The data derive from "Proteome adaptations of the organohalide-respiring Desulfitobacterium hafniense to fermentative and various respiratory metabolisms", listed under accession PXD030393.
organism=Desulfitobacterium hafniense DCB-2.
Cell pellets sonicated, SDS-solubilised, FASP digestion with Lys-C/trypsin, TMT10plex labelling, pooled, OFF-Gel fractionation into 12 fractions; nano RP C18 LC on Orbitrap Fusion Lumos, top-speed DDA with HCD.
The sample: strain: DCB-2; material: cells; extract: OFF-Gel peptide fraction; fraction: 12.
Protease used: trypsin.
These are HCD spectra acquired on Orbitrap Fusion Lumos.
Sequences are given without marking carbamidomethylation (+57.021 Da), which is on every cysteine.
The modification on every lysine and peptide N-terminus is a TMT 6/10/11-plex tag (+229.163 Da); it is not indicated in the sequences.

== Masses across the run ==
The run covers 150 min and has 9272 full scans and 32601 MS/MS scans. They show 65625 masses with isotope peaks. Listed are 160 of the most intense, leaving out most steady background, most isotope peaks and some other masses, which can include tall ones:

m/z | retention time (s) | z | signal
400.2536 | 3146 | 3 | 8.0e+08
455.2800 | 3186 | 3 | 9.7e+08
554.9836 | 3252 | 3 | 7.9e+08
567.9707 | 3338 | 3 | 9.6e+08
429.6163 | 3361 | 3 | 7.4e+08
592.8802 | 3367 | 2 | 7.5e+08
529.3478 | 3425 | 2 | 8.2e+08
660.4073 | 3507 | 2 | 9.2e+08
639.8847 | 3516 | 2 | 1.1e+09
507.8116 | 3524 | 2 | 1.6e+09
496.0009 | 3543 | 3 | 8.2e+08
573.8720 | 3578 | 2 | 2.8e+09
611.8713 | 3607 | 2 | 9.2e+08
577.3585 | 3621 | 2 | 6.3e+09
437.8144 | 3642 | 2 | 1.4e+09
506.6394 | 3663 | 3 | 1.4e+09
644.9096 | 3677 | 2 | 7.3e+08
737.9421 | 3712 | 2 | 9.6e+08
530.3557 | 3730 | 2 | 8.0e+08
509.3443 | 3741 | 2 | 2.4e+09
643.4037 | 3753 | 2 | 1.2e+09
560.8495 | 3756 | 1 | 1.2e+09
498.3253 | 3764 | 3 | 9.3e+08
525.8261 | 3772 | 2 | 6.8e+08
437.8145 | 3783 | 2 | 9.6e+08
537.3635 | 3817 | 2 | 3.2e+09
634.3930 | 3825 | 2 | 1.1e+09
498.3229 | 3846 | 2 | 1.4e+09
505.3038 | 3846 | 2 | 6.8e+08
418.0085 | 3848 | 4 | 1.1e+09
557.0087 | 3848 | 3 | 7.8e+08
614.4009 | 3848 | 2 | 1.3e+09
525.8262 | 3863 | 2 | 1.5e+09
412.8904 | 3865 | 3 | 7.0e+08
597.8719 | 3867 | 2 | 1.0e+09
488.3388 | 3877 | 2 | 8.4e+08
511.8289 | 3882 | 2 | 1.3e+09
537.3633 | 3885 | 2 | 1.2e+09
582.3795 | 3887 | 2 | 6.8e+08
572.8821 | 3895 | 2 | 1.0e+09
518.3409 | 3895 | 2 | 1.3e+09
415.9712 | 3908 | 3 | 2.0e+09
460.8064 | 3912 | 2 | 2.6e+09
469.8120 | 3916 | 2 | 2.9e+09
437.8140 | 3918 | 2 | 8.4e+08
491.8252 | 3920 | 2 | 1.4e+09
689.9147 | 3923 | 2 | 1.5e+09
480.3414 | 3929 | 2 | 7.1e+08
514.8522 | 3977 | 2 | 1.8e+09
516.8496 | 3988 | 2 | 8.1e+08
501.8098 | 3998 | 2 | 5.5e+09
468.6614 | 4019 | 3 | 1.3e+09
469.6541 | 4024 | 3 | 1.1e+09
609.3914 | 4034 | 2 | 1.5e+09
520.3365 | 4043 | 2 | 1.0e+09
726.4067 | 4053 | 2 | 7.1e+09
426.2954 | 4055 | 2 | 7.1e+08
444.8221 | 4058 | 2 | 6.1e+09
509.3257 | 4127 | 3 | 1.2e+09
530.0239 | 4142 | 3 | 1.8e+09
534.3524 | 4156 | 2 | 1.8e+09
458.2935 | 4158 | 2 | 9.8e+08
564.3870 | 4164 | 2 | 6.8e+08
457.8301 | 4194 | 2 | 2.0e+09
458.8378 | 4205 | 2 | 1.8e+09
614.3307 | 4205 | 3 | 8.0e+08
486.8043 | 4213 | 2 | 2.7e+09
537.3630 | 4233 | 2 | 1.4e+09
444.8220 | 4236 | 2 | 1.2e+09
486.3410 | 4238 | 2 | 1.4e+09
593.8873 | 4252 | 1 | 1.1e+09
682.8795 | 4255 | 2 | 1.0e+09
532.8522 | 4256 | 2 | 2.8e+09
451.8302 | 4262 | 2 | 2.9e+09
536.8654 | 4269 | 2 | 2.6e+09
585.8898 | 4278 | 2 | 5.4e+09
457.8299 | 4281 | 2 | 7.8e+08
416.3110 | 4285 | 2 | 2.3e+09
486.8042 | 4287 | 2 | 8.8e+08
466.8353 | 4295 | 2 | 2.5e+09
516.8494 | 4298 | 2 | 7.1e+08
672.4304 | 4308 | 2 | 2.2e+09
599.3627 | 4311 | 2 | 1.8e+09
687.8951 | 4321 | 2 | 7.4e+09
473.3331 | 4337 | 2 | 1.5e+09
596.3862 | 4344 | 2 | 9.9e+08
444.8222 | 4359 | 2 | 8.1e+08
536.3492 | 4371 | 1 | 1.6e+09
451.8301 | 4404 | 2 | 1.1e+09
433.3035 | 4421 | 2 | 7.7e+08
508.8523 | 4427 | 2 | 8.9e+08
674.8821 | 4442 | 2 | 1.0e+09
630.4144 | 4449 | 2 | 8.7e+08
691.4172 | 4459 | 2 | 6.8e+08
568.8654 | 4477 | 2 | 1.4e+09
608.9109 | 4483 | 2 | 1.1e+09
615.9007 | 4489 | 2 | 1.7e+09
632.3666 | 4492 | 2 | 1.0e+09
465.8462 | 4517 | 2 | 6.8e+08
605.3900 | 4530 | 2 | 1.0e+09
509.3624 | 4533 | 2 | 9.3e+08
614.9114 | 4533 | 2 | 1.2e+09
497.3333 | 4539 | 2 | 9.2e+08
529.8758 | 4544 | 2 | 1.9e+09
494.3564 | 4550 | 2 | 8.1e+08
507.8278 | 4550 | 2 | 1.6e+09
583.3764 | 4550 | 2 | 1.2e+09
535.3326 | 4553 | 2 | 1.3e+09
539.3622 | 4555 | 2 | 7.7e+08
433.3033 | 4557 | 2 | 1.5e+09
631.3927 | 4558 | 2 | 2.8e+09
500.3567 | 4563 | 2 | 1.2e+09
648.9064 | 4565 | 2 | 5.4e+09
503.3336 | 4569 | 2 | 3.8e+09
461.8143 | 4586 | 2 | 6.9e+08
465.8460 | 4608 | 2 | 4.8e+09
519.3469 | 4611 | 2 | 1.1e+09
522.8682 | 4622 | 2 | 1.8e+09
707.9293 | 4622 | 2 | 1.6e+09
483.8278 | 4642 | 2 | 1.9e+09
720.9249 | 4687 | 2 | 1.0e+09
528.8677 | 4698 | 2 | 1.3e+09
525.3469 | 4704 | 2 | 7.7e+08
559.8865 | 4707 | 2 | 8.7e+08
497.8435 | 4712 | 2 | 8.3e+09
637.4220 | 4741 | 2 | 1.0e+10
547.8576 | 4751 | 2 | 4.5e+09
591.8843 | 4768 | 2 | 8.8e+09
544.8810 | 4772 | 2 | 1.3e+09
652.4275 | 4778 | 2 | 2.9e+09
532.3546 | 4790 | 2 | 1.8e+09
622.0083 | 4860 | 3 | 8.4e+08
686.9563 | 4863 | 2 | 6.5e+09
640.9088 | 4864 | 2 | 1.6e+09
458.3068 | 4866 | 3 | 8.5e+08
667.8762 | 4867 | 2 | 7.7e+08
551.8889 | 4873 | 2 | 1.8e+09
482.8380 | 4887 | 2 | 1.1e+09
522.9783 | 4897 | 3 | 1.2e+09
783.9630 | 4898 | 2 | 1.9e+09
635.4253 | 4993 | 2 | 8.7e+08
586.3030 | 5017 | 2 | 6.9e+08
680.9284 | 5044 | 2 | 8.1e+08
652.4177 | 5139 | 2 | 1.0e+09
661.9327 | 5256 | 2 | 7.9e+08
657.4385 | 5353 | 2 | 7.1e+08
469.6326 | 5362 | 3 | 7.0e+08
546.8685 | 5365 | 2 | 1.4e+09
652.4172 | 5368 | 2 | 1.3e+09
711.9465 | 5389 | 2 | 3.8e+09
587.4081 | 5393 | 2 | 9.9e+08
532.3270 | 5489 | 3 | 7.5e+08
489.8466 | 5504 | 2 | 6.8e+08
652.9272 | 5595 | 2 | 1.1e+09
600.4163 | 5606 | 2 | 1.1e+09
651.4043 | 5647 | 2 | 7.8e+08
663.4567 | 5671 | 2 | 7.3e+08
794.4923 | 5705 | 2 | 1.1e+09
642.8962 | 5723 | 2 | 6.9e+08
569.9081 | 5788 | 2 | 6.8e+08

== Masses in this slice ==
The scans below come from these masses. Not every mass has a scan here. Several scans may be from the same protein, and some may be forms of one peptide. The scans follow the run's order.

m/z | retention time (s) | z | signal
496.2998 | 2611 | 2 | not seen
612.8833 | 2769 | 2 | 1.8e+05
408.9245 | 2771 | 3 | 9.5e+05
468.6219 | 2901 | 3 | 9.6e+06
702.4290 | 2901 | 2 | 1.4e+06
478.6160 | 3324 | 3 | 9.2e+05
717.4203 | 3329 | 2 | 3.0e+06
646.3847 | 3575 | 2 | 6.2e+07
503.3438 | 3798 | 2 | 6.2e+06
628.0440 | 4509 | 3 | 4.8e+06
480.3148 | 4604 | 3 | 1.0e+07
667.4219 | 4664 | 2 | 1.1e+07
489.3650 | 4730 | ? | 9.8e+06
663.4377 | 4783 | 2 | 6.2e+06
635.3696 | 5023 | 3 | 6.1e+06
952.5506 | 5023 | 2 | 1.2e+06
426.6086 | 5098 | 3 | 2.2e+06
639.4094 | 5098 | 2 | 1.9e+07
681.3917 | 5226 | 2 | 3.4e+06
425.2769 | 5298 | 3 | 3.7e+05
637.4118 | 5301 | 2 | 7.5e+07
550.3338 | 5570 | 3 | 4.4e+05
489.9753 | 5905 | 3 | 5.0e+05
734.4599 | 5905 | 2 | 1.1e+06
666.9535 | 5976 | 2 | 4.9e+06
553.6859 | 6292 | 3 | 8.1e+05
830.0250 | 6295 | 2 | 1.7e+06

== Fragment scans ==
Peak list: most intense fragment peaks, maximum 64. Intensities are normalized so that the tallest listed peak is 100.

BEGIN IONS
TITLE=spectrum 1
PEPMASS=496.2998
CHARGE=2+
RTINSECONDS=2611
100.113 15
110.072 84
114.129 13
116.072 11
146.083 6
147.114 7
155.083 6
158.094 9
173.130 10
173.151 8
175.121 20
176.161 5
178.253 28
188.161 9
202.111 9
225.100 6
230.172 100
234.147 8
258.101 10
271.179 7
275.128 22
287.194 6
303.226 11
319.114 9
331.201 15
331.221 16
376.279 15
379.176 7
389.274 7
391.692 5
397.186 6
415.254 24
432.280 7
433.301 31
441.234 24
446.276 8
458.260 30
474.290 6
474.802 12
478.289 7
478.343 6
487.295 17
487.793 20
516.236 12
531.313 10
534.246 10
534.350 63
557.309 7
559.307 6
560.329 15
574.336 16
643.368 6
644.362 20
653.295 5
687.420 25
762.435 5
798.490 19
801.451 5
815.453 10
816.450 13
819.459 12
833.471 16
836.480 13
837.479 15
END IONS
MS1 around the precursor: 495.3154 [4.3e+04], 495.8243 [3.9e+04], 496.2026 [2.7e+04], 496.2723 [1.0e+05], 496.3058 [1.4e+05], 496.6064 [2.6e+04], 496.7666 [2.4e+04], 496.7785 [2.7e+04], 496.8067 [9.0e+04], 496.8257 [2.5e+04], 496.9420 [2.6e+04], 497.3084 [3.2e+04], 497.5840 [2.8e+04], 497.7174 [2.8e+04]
Ion assignments: none
Candidate: no reliable match

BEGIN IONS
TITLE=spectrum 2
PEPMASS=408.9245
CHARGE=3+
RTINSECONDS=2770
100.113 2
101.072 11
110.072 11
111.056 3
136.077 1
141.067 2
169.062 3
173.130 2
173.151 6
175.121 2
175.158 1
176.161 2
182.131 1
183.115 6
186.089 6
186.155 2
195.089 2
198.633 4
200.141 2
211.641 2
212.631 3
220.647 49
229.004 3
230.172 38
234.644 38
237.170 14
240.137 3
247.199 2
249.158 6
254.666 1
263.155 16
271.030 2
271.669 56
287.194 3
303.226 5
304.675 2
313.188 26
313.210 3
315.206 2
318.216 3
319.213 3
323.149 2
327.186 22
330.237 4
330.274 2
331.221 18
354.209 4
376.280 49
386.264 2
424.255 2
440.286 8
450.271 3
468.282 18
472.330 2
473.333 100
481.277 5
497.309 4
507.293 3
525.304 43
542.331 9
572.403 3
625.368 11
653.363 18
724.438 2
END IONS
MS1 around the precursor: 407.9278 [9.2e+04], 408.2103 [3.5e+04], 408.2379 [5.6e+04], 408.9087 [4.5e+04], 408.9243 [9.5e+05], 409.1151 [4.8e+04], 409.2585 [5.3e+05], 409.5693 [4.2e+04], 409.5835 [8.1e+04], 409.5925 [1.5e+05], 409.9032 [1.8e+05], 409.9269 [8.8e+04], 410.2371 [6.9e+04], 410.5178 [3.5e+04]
Ion assignments:
  101.07 imm Q
  110.07 imm H
  186.09 internal GQ
  195.09 internal HG
  230.17 intact tag
  234.64 b2++
  237.17 y2++
  263.16 b3++
  303.23 a1
  323.15 internal HGQ
  327.19 b4++
  331.22 b1
  376.28 y1
  440.29 a2
  450.27 b2-H2O
  468.28 b2
  473.33 y2
  497.31 a3
  507.29 b3-H2O
  525.30 b3
  572.40 y3
  625.37 a4
  653.36 b4
Candidate: THGQVPK
Estimated confidence: 0.99

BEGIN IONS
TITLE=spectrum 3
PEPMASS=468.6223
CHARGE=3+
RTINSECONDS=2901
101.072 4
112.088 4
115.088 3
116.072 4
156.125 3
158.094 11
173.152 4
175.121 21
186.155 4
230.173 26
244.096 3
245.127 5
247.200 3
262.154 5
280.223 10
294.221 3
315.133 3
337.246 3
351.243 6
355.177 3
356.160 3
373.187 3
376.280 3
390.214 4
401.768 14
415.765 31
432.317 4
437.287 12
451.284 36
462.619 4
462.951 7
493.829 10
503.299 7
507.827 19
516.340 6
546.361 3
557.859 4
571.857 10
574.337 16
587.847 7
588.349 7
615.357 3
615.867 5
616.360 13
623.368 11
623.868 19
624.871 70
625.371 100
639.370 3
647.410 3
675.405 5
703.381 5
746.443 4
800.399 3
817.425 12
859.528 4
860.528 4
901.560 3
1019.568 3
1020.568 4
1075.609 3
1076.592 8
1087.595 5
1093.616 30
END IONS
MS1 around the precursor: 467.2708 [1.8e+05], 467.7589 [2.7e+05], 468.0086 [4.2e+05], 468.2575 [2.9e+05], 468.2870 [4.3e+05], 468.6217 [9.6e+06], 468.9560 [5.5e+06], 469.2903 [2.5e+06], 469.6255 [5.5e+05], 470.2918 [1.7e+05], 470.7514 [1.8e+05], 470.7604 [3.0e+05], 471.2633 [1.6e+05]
Ion assignments:
  101.07 imm Q
  112.09 imm R-NH3
  158.09 y1-NH3
  175.12 y1
  230.17 intact tag
  245.13 y2-NH3
  262.15 y2
  294.22 b1++
  315.13 internal NEA
  351.24 b2++
  373.19 y3-NH3
  390.21 y3
  415.77 b3++
  451.28 b4++
  462.62 prec-H2O+++
  462.95 prec-NH3+++
  503.30 y4
  507.83 b5++
  571.86 b6++
  574.34 y5
  703.38 y6
  800.40 y7-NH3
  817.43 y7
  901.56 b4
Candidate: KNEALQSR
Estimated confidence: 0.99

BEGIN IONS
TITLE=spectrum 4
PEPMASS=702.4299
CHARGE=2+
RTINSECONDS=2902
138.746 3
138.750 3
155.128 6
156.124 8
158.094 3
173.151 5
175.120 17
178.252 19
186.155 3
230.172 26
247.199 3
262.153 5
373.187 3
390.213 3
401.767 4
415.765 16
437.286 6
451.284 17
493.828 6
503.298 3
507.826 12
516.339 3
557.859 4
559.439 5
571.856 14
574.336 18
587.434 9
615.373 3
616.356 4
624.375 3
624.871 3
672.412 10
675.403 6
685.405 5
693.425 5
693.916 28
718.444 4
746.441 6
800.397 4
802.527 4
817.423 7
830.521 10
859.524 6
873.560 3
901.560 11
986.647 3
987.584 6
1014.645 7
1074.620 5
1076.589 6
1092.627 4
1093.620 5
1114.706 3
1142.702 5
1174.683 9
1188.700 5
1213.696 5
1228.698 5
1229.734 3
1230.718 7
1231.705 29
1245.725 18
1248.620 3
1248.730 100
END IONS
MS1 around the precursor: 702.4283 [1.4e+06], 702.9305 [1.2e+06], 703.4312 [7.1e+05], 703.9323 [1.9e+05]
The same neutral mass as scan 3, at another charge and at about the same time. The peaks in common include that scan's b5++, b6++, y1, y2, y3, y4, y5 and y7.
Ion assignments:
  158.09 y1-NH3
  175.12 y1
  230.17 intact tag
  262.15 y2
  373.19 y3-NH3
  390.21 y3
  451.28 b4++
  503.30 y4
  507.83 b5++
  559.44 a1
  571.86 b6++
  574.34 y5
  587.43 b1
  615.37 b7++
  693.43 prec-H2O++
  693.92 prec-NH3++
  800.40 y7-NH3
  802.53 a3
  817.42 y7
  830.52 b3
  873.56 a4
  901.56 b4
  986.65 a5
  1014.65 b5
  1114.71 a6
  1142.70 b6
  1229.73 b7
Candidate: KNEALQSR
Estimated confidence: 0.99

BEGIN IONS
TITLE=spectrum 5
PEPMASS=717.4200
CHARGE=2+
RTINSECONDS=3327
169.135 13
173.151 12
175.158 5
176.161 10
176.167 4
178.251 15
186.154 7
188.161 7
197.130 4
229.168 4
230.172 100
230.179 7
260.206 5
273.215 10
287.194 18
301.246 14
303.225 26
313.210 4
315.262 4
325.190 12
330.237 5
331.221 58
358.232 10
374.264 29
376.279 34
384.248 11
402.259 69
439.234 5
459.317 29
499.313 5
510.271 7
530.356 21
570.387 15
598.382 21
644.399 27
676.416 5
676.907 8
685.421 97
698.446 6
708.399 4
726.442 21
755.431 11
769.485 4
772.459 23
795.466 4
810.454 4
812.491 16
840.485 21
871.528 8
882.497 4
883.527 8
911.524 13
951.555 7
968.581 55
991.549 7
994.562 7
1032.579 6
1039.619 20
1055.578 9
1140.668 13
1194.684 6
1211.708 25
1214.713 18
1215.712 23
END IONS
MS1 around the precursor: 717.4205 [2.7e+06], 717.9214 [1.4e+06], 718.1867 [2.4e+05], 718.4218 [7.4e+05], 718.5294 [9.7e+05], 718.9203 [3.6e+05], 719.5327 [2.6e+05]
Ion assignments:
  230.17 intact tag
  303.23 a1
  325.19 internal PVQ
  331.22 b1
  374.26 a2
  376.28 y1
  384.25 b2-H2O
  402.26 b2
  439.23 internal PVQN
  459.32 y2-CH4SO
  499.31 b3
  510.27 internal PVQNA
  530.36 y3-CH4SO
  570.39 a4
  598.38 b4
  644.40 y4-CH4SO
  685.42 prec-CH4SO++
  698.45 a5
  708.40 y4
  726.44 b5
  772.46 y5-CH4SO
  812.49 a6
  840.49 b6
  871.53 y6-CH4SO
  883.53 a7
  911.52 b7
  968.58 y7-CH4SO
  994.56 b8-CH4SO
  1032.58 y7
  1039.62 y8-CH4SO
Candidate: TAPVQNAM[Oxidation]K
Estimated confidence: 0.99

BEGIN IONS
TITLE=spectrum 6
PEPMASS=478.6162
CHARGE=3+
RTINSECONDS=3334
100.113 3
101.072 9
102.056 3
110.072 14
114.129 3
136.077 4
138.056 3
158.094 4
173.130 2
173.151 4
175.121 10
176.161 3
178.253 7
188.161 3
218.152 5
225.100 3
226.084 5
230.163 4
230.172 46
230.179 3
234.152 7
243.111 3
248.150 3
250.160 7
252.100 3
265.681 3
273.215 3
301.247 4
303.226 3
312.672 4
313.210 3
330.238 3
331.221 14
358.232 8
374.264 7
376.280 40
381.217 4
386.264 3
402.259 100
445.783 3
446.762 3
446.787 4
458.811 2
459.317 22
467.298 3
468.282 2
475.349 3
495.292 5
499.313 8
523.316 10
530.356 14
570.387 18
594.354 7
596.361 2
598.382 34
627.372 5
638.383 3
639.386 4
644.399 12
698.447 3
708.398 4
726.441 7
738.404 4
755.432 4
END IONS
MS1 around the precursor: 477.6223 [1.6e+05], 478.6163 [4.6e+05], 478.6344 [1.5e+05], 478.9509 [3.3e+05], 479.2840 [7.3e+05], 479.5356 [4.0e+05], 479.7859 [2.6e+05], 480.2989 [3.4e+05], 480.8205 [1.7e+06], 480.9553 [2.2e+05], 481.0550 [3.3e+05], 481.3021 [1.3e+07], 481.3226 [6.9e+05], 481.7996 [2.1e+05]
The same neutral mass as scan 5, in a different charge state and at about the same time. Recurring here: scan 5's b1, b2, b3, b4, b5, y1 and y4.
Ion assignments:
  101.07 imm Q
  230.17 intact tag
  243.11 internal QN
  303.23 a1
  331.22 b1
  374.26 a2
  376.28 y1
  402.26 b2
  459.32 y2-CH4SO
  499.31 b3
  523.32 y2
  530.36 y3-CH4SO
  570.39 a4
  594.35 y3
  598.38 b4
  644.40 y4-CH4SO
  698.45 a5
  708.40 y4
  726.44 b5
Candidate: TAPVQNAM[Oxidation]K
Estimated confidence: 0.99

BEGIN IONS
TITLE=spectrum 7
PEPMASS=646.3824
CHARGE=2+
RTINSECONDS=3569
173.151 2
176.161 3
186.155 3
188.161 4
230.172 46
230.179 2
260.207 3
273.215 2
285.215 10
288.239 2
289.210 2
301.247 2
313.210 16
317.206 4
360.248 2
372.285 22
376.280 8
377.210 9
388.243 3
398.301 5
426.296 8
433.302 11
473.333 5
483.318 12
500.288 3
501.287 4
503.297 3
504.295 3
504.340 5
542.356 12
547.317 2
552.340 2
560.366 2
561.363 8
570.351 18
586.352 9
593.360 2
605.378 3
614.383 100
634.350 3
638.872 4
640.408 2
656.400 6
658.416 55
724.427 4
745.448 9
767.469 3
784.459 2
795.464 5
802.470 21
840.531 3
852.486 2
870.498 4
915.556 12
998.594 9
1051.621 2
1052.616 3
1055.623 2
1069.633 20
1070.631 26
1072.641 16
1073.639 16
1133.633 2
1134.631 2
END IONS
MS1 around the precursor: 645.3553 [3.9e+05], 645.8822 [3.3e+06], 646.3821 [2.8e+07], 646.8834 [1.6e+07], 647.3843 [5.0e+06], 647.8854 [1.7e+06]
Ion assignments:
  230.17 intact tag
  376.28 y1
  377.21 b1
  426.30 b2-CH4SO
  433.30 y2
  483.32 b3-CH4SO
  504.34 y3
  547.32 b3
  561.36 y4
  570.35 b4-CH4SO
  614.38 prec-CH4SO++
  634.35 b4
  658.42 y5
  724.43 b6-CH4SO
  745.45 y6
  784.46 y7-H2O
  795.46 b7-CH4SO
  802.47 y7
  852.49 b8-CH4SO
  915.56 y8
Candidate: M[Oxidation]IGSPGAGK
Estimated confidence: 0.99

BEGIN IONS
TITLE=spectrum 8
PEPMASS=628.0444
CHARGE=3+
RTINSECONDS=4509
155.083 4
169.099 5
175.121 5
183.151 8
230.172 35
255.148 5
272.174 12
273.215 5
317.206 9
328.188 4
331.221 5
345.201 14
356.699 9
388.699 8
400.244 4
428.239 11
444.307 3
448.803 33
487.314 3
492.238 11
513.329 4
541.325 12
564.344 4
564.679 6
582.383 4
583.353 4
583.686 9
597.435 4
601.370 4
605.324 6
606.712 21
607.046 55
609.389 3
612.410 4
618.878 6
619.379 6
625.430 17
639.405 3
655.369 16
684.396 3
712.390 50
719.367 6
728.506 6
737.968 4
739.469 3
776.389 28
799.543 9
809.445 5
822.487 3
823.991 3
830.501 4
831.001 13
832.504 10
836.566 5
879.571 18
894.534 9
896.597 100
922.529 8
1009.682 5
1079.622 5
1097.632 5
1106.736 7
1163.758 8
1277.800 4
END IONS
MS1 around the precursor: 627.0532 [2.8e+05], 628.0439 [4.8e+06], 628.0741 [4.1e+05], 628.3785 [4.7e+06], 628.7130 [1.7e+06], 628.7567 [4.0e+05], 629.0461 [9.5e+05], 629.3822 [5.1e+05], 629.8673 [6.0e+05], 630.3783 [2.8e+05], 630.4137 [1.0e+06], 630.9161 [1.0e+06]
Ion assignments:
  155.08 internal GP
  169.10 internal PA
  175.12 y1
  230.17 intact tag
  255.15 y2-NH3
  272.17 y2
  317.21 a1
  345.20 b1
  428.24 b2-CH4SO
  448.80 y6++
  492.24 b2
  541.33 b3-CH4SO
  582.38 y9++
  605.32 b3
  606.71 prec-CH4SO+++
  612.41 y3-NH3
  625.43 internal PAVK
  639.41 y10++
  655.37 b4-CH4SO
  712.39 b5-CH4SO
  719.37 b4
  728.51 y4
  776.39 b5
  799.54 y5
  809.45 b6-CH4SO
  879.57 y6-NH3
  896.60 y6
  922.53 b7-CH4SO
  1009.68 y7
  1106.74 y8
  1163.76 y9
  1277.80 y10
Candidate: DM[Oxidation]LNGPIPAVKPR
Estimated confidence: 0.99

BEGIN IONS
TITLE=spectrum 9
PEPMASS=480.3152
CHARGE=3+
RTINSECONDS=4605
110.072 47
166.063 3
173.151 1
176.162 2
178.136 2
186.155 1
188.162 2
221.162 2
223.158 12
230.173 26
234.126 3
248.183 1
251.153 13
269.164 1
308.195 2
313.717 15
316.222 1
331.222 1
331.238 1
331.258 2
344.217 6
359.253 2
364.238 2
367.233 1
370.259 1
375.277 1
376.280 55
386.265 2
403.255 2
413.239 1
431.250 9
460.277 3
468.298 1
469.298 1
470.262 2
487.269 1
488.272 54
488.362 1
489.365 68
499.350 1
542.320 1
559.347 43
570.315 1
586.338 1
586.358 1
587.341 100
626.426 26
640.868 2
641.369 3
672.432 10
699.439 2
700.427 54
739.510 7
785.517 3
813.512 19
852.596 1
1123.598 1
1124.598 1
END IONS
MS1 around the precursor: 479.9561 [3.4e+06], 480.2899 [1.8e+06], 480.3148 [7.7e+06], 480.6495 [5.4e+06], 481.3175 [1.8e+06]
Ion assignments:
  110.07 imm H
  223.16 internal LH-CO
  230.17 intact tag
  251.15 internal LH
  313.72 y3++
  316.22 a1
  344.22 b1
  359.25 y1-NH3
  364.24 internal ILH
  370.26 y4++
  376.28 y1
  403.26 a2
  413.24 b2-H2O
  431.25 b2
  460.28 a3
  470.26 b3-H2O
  488.27 b3
  489.37 y2
  559.35 a4
  570.32 b4-NH3
  587.34 b4
  626.43 y3
  672.43 a5
  700.43 b5
  739.51 y4
  785.52 a6
  813.51 b6
  852.60 y5
Candidate: NSGVILHLK
Estimated confidence: 0.99

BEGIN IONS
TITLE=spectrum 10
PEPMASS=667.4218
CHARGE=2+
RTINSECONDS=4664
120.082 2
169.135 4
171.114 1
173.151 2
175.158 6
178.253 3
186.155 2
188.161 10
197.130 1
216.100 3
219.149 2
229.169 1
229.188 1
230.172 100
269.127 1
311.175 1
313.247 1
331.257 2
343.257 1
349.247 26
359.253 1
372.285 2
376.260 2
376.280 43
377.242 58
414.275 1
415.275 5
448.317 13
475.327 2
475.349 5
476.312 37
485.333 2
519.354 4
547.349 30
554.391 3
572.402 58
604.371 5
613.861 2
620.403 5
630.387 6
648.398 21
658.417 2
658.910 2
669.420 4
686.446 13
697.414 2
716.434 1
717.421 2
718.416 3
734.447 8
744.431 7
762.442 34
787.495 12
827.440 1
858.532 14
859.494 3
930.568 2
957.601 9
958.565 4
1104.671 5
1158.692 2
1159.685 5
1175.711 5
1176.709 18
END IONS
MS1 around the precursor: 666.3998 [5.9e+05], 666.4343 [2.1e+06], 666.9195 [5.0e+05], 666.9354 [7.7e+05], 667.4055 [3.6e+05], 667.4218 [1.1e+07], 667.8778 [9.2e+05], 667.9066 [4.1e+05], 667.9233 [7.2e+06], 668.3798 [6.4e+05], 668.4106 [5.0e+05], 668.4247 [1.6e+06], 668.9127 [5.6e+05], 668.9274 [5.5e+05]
Ion assignments:
  120.08 imm F
  169.14 internal PV-CO
  171.11 internal VA
  197.13 internal PV
  216.10 internal TN
  230.17 intact tag
  311.18 internal NPV
  349.25 a1
  359.25 y1-NH3
  376.28 y1
  377.24 b1
  448.32 a2
  475.35 y2
  476.31 b2
  519.35 a3
  547.35 b3
  554.39 y3-H2O
  572.40 y3
  620.40 a4
  630.39 b4-H2O
  648.40 b4
  658.42 prec-H2O++
  658.91 prec-NH3++
  669.42 y4-NH3
  686.45 y4
  734.45 a5
  744.43 b5-H2O
  762.44 b5
  787.50 y5
  858.53 y6
  859.49 b6
  930.57 a7
  957.60 y7
  958.57 b7
Candidate: FVATNPVK
Estimated confidence: 0.99

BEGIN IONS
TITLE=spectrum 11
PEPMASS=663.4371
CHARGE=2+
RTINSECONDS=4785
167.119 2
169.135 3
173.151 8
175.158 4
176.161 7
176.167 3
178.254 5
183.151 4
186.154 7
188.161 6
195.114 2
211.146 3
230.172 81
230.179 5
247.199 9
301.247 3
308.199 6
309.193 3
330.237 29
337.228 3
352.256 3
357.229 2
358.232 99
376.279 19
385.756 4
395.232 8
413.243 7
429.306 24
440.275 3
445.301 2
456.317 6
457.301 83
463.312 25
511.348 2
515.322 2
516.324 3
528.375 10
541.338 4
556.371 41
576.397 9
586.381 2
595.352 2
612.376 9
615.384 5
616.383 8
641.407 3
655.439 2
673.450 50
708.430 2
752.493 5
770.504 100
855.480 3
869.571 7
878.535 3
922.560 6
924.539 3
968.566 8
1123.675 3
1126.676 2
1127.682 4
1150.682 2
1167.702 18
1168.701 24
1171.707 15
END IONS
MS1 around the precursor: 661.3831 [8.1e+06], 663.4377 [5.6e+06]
Ion assignments:
  167.12 internal PP-CO
  183.15 internal PL-CO
  195.11 internal PP
  211.15 internal PL
  230.17 intact tag
  308.20 internal PPL
  330.24 a1
  337.23 y4++
  358.23 b1
  376.28 y1
  385.76 y5++
  395.23 internal PPLS
  429.31 a2
  440.28 b2-NH3
  445.30 y2-H2O
  457.30 b2
  463.31 y2
  528.38 a3
  556.37 b3
  576.40 y3
  655.44 y4-H2O
  673.45 y4
  752.49 y5-H2O
  770.50 y5
  869.57 y6
Candidate: QVVPPLSK
Estimated confidence: 0.99

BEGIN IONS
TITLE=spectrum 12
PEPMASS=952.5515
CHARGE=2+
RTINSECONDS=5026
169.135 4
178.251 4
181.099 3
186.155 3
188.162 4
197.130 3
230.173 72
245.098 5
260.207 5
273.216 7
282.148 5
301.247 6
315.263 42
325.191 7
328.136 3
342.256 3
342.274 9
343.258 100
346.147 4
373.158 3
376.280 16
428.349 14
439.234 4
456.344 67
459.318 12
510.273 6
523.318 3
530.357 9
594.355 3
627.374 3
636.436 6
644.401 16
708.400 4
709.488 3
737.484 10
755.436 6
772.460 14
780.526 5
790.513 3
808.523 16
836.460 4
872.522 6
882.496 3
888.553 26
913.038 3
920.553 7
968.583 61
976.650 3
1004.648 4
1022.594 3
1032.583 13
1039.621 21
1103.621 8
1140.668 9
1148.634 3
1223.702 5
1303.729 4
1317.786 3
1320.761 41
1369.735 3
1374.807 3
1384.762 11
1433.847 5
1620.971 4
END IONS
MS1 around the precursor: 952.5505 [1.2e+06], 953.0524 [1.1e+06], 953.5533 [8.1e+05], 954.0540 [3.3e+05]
Relative to scan 6, this peptide measures about 470.26 Da heavier. The peaks in common include that scan's y1, y2, y3 and y4. Shifted by that mass: that scan's b2 to 872.52 (b6 here).
Ion assignments:
  230.17 intact tag
  315.26 a1
  325.19 internal PVQ
  328.14 internal PM[Oxidation]T-H2O
  343.26 b1
  346.15 internal PM[Oxidation]T
  376.28 y1
  428.35 a2
  439.23 internal PVQN
  456.34 b2
  459.32 y2-CH4SO
  510.27 internal PVQNA
  523.32 y2
  530.36 y3-CH4SO
  594.36 y3
  636.44 b4-CH4SO
  644.40 y4-CH4SO
  708.40 y4
  737.48 b5-CH4SO
  772.46 y5-CH4SO
  808.52 b6-CH4SO
  836.46 y5
  872.52 b6
  920.55 prec-CH4SO++
  968.58 y7-CH4SO
  1004.65 b8-CH4SO
  1032.58 y7
  1039.62 y8-CH4SO
  1103.62 y8
  1140.67 y9-CH4SO
  1317.79 b11-CH4SO
  1384.76 y11-CH4SO
Candidate: LLPM[Oxidation]TAPVQNAM[Oxidation]K
Estimated confidence: 0.98

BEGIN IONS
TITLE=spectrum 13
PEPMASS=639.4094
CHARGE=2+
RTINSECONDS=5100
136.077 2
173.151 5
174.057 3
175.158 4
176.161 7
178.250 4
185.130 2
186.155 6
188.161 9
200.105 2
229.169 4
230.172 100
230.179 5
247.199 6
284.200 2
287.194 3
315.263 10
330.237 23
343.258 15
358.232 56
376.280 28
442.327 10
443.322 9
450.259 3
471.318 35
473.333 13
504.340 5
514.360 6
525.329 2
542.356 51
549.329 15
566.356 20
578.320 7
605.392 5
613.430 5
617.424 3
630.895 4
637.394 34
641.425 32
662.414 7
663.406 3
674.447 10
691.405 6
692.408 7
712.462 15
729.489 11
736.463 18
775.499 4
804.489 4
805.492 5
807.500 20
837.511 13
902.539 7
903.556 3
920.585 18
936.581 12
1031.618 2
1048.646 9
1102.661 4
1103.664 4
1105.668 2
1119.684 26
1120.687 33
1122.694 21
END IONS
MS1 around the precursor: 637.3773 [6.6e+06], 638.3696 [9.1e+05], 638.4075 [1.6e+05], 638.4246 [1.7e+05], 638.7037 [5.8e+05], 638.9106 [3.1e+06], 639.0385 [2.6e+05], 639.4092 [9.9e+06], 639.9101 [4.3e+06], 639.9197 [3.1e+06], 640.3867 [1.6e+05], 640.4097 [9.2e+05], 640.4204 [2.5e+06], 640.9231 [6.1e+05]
Ion assignments:
  185.13 internal LA
  230.17 intact tag
  284.20 internal LAV
  330.24 a1
  358.23 b1
  376.28 y1
  443.32 a2
  471.32 b2
  514.36 a3
  525.33 b3-NH3
  542.36 b3
  549.33 y2-NH3
  566.36 y2
  613.43 a4
  630.90 prec-NH3++
  637.39 y3
  641.43 b4
  712.46 b5
  736.46 y4
  807.50 y5
  902.54 b6
  903.56 y6-NH3
  920.59 y6
Candidate: QLAVAW[Trp->Kynurenin]K
Estimated confidence: 0.90

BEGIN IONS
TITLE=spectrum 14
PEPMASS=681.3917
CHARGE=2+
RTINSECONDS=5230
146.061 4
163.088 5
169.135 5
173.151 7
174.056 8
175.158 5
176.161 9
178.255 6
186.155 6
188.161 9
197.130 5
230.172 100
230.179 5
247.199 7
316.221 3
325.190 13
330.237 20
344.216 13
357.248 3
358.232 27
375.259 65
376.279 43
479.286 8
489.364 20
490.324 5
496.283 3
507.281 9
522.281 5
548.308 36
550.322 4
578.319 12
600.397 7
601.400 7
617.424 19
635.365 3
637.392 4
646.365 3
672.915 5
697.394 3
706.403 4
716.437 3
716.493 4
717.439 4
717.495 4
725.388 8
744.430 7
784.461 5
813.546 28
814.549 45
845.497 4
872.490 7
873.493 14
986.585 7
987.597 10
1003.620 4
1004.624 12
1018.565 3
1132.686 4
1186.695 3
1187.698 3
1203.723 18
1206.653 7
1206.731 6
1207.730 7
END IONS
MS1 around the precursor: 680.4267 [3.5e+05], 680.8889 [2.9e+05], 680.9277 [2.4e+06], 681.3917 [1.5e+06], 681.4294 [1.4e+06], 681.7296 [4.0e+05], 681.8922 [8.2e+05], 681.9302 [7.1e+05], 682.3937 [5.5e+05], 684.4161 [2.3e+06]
Ion assignments:
  230.17 intact tag
  316.22 a1
  344.22 b1
  376.28 y1
  479.29 a2
  490.32 y2
  507.28 b2
  550.32 a3
  578.32 b3
  637.39 y3
  697.39 a4
  725.39 b4
  784.46 y4
  1018.57 y6
Candidate: NYAFFNK
Estimated confidence: 0.99

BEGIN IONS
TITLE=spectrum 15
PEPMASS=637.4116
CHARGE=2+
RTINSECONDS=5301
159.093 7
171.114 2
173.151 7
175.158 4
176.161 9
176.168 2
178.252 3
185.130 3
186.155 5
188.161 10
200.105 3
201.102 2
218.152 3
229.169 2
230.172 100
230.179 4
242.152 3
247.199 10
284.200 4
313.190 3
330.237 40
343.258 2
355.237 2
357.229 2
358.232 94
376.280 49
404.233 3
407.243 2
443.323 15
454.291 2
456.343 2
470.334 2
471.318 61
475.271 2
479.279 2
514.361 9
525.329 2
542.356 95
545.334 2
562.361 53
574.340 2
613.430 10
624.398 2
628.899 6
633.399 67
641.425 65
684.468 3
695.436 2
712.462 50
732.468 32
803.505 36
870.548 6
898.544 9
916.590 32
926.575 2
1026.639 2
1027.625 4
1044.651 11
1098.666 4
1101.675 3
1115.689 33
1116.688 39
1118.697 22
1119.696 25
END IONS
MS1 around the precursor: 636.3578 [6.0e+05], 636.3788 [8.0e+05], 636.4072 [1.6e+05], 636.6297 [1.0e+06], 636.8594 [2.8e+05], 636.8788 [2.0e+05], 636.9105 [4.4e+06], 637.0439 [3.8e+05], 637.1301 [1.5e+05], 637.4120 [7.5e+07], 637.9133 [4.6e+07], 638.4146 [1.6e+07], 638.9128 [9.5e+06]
Against scan 13, this peptide measures about 4.00 Da lighter. Shared peaks include that scan's b1, b2, b3, b4, b5 and y1. Shifted by that mass: that scan's b6 to 898.54, y2 to 562.36, y3 to 633.40, y4 to 732.47, y5 to 803.51.
Ion assignments:
  159.09 imm W
  171.11 internal AV
  185.13 internal LA
  230.17 intact tag
  242.15 internal AVA
  284.20 internal LAV
  330.24 a1
  355.24 internal LAVA
  358.23 b1
  376.28 y1
  443.32 a2
  454.29 b2-NH3
  471.32 b2
  514.36 a3
  525.33 b3-NH3
  542.36 b3
  545.33 y2-NH3
  562.36 y2
  613.43 a4
  624.40 b4-NH3
  628.90 prec-NH3++
  633.40 y3
  641.43 b4
  684.47 a5
  695.44 b5-NH3
  712.46 b5
  732.47 y4
  803.51 y5
  870.55 a6
  898.54 b6
  916.59 y6
Candidate: QLAVAWK
Estimated confidence: 0.99

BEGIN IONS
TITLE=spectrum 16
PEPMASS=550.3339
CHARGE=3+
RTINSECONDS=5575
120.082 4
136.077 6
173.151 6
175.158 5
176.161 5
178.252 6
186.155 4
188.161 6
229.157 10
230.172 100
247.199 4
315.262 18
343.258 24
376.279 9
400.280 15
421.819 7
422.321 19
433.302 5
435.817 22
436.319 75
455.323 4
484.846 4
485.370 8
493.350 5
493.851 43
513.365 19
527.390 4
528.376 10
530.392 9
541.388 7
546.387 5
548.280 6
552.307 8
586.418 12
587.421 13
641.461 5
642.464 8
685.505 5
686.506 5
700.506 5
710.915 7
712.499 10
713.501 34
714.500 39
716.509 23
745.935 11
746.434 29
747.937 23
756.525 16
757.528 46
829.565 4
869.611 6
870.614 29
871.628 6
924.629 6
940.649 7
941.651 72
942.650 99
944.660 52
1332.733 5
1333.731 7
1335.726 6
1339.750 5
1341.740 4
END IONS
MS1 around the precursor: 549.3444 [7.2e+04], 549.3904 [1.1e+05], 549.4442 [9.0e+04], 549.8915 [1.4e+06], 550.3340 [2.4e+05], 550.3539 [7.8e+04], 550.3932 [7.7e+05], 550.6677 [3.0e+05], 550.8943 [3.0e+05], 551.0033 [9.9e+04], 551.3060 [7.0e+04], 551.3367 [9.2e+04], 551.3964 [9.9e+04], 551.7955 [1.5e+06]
Ion assignments: none
Candidate: no reliable match

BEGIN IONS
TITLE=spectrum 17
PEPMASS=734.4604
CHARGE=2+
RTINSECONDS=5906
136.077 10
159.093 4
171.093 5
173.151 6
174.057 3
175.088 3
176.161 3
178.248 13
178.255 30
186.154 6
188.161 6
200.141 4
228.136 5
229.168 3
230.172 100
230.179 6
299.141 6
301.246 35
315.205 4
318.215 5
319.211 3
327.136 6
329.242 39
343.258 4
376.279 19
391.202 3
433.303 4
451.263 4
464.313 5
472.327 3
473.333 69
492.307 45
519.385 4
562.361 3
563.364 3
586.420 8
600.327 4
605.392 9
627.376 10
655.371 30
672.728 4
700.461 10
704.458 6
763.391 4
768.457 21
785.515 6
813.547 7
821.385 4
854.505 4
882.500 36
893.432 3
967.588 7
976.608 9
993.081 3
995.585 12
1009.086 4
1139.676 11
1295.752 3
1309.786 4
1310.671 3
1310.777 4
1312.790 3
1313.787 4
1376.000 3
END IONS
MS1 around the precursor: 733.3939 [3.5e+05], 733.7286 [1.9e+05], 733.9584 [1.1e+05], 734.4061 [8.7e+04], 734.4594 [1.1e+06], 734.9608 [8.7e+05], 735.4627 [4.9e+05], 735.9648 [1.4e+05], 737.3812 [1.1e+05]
Ion assignments:
  136.08 imm Y
  200.14 internal LN-CO
  228.14 internal LN
  230.17 intact tag
  299.14 internal YY-CO
  301.25 a1
  327.14 internal YY
  329.24 b1
  376.28 y1
  391.20 internal YLN
  464.31 a2
  473.33 y2
  492.31 b2
  586.42 y3
  627.38 a3
  655.37 b3
  700.46 y4
  768.46 b4
  813.55 y5
  854.51 a5
  882.50 b5
  967.59 a6
  976.61 y6
  995.59 b6
  1139.68 y7
Candidate: VYYLNLPK
Estimated confidence: 0.99

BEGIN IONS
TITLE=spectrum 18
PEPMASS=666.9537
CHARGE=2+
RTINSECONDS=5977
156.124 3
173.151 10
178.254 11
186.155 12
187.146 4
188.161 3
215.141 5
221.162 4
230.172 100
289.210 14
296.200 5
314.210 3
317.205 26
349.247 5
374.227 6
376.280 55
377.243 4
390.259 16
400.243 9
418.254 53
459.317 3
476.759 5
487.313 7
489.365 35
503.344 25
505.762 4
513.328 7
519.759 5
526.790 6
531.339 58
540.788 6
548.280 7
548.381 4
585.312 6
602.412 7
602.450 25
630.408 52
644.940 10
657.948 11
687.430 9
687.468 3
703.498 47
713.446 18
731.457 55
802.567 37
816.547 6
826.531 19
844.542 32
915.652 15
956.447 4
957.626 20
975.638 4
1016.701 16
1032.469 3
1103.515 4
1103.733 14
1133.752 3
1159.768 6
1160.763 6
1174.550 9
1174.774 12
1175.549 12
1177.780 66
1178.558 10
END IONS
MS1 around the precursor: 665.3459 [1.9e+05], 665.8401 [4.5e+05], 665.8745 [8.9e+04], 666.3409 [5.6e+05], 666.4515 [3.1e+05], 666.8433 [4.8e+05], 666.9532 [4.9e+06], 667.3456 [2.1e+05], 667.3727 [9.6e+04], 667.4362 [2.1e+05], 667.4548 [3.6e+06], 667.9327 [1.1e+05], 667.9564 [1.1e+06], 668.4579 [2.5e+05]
Ion assignments:
  187.15 internal TI-CO
  215.14 internal TI
  230.17 intact tag
  289.21 a1
  296.20 internal TIV-H2O
  314.21 internal TIV
  317.21 b1
  376.28 y1
  390.26 a2
  400.24 b2-H2O
  418.25 b2
  489.37 y2
  503.34 a3
  513.33 b3-H2O
  531.34 b3
  602.41 a4
  602.45 y3
  630.41 b4
  657.95 prec-H2O++
  703.50 y4
  713.45 b5-H2O
  731.46 b5
  802.57 y5
  816.55 a6
  826.53 b6-H2O
  844.54 b6
  915.65 y6
  957.63 b7
  1016.70 y7
Candidate: STIVTLLK
Estimated confidence: 0.99

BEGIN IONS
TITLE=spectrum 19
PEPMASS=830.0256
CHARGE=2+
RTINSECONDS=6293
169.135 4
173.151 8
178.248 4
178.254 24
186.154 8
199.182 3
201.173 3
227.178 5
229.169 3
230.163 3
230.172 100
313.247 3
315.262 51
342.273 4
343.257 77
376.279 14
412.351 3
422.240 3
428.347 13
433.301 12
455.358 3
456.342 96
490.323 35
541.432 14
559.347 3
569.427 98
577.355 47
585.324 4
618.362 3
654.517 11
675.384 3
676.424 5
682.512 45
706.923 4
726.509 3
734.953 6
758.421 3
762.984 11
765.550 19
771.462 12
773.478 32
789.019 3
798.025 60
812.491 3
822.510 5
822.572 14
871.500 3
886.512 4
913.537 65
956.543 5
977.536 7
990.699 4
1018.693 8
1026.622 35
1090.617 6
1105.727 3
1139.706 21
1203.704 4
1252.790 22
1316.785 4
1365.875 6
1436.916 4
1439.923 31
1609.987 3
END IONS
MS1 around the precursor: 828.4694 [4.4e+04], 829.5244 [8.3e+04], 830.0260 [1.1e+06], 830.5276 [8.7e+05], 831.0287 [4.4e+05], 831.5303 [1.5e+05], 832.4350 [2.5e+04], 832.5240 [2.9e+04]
Ion assignments:
  199.18 internal LL-CO
  227.18 internal LL
  230.17 intact tag
  315.26 a1
  343.26 b1
  376.28 y1
  428.35 a2
  433.30 y2
  456.34 b2
  490.32 y3
  541.43 a3
  559.35 y4-H2O
  569.43 b3
  577.36 y4
  654.52 a4
  676.42 y5
  682.51 b4
  765.55 b5-CH4SO
  773.48 y6
  798.03 prec-CH4SO++
  812.49 y7-H2O
  822.57 b6-CH4SO
  913.54 y8-CH4SO
  977.54 y8
  1018.69 b8-CH4SO
  1026.62 y9-CH4SO
  1090.62 y9
  1105.73 b9-CH4SO
  1139.71 y10-CH4SO
  1203.70 y10
  1252.79 y11-CH4SO
  1316.79 y11
Candidate: ILLLM[Oxidation]GPVSGGK
Estimated confidence: 0.99

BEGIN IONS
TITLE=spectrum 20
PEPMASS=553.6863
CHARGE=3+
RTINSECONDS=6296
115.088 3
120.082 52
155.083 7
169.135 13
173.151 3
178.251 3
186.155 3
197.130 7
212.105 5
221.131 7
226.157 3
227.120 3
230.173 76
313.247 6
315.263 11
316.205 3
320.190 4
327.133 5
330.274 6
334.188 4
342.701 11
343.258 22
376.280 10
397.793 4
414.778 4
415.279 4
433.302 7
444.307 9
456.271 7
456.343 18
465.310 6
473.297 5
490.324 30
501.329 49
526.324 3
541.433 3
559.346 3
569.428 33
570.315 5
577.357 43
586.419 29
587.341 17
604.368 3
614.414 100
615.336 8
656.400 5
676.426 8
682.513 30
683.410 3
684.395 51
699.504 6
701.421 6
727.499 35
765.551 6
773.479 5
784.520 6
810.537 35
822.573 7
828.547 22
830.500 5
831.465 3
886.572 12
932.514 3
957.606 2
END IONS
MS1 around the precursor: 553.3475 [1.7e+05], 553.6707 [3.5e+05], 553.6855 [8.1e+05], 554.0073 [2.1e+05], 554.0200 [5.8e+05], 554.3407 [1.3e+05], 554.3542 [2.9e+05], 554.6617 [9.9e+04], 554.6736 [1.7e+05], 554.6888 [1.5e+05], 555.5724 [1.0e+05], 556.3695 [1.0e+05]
Same neutral mass as scan 19, at another charge and at about the same time. The peaks in common include scan 19's b3, b4, y1, y2, y3, y4, y5 and y6.
Ion assignments:
  230.17 intact tag
  315.26 a1
  343.26 b1
  376.28 y1
  433.30 y2
  456.34 b2
  473.30 y3-NH3
  490.32 y3
  541.43 a3
  559.35 y4-H2O
  569.43 b3
  577.36 y4
  676.43 y5
  682.51 b4
  765.55 b5-CH4SO
  773.48 y6
  822.57 b6-CH4SO
  830.50 y7
  886.57 b6
Candidate: ILLLM[Oxidation]GPVSGGK
Estimated confidence: 0.99

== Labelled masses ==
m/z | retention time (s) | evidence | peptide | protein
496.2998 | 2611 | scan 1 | not assigned | -
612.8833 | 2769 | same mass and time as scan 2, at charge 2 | THGQVPK | Cna B domain protein (B8FV02)
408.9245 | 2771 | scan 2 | THGQVPK | Cna B domain protein (B8FV02)
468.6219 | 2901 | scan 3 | KNEALQSR | Putative serine protein kinase, PrkA (B8FYV6)
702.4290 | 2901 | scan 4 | KNEALQSR | Putative serine protein kinase, PrkA (B8FYV6)
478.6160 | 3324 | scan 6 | TAPVQNAM[Oxidation]K | inorganic diphosphatase (B8FP42)
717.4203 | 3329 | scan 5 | TAPVQNAM[Oxidation]K | inorganic diphosphatase (B8FP42)
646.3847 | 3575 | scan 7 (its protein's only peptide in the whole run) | M[Oxidation]IGSPGAGK | Hydrogenase accessory protein HypB (B8G0K0) (rests on one peptide)
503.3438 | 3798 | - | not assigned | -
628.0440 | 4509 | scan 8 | DM[Oxidation]LNGPIPAVKPR | inorganic diphosphatase (B8FP42)
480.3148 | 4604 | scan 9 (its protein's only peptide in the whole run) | NSGVILHLK | Capsule synthesis protein CapA domain-containing protein (B8FWZ7) (rests on one peptide)
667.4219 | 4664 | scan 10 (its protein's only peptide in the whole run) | FVATNPVK | 4Fe-4S ferredoxin iron-sulfur binding domain protein (B8G138) (rests on one peptide)
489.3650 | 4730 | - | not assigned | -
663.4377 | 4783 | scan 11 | QVVPPLSK | inorganic diphosphatase (B8FP42)
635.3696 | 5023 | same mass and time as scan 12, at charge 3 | LLPM[Oxidation]TAPVQNAM[Oxidation]K | inorganic diphosphatase (B8FP42)
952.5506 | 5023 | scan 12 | LLPM[Oxidation]TAPVQNAM[Oxidation]K | inorganic diphosphatase (B8FP42)
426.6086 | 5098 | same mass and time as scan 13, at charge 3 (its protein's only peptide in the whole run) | QLAVAW[Trp->Kynurenin]K | Phage shock protein A, PspA (B8G2I5) (rests on one peptide)
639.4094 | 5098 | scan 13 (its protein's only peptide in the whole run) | QLAVAW[Trp->Kynurenin]K | Phage shock protein A, PspA (B8G2I5) (rests on one peptide)
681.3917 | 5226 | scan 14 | NYAFFNK | Putative serine protein kinase, PrkA (B8FYV6)
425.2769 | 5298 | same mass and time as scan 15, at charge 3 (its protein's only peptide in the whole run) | QLAVAWK | Phage shock protein A, PspA (B8G2I5) (rests on one peptide)
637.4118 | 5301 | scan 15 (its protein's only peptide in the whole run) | QLAVAWK | Phage shock protein A, PspA (B8G2I5) (rests on one peptide)
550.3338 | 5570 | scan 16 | not assigned | -
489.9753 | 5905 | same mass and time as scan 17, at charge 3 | VYYLNLPK | Cna B domain protein (B8FV02)
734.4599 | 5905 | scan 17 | VYYLNLPK | Cna B domain protein (B8FV02)
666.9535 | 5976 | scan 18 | STIVTLLK | Putative serine protein kinase, PrkA (B8FYV6)
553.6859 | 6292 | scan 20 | ILLLM[Oxidation]GPVSGGK | Putative serine protein kinase, PrkA (B8FYV6)
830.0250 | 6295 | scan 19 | ILLLM[Oxidation]GPVSGGK | Putative serine protein kinase, PrkA (B8FYV6)

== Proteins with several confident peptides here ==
- Scans 2 and 17: 2 peptides of Cna B domain protein (Dhaf_0582, B8FV02). These scans cover residues 51-57 and 178-185 of its 271 residues.
- Scans 3, 4, 14, 18, 19 and 20: 4 peptides of Putative serine protein kinase, PrkA (Dhaf_3006, B8FYV6). These scans cover residues 61-67, 97-116 and 307-314 of its 633 residues.
- Scans 5, 6, 8, 11 and 12: 4 peptides of inorganic diphosphatase (Dhaf_1515, B8FP42). These scans cover residues 72-84, 240-252 and 533-540 of its 544 residues.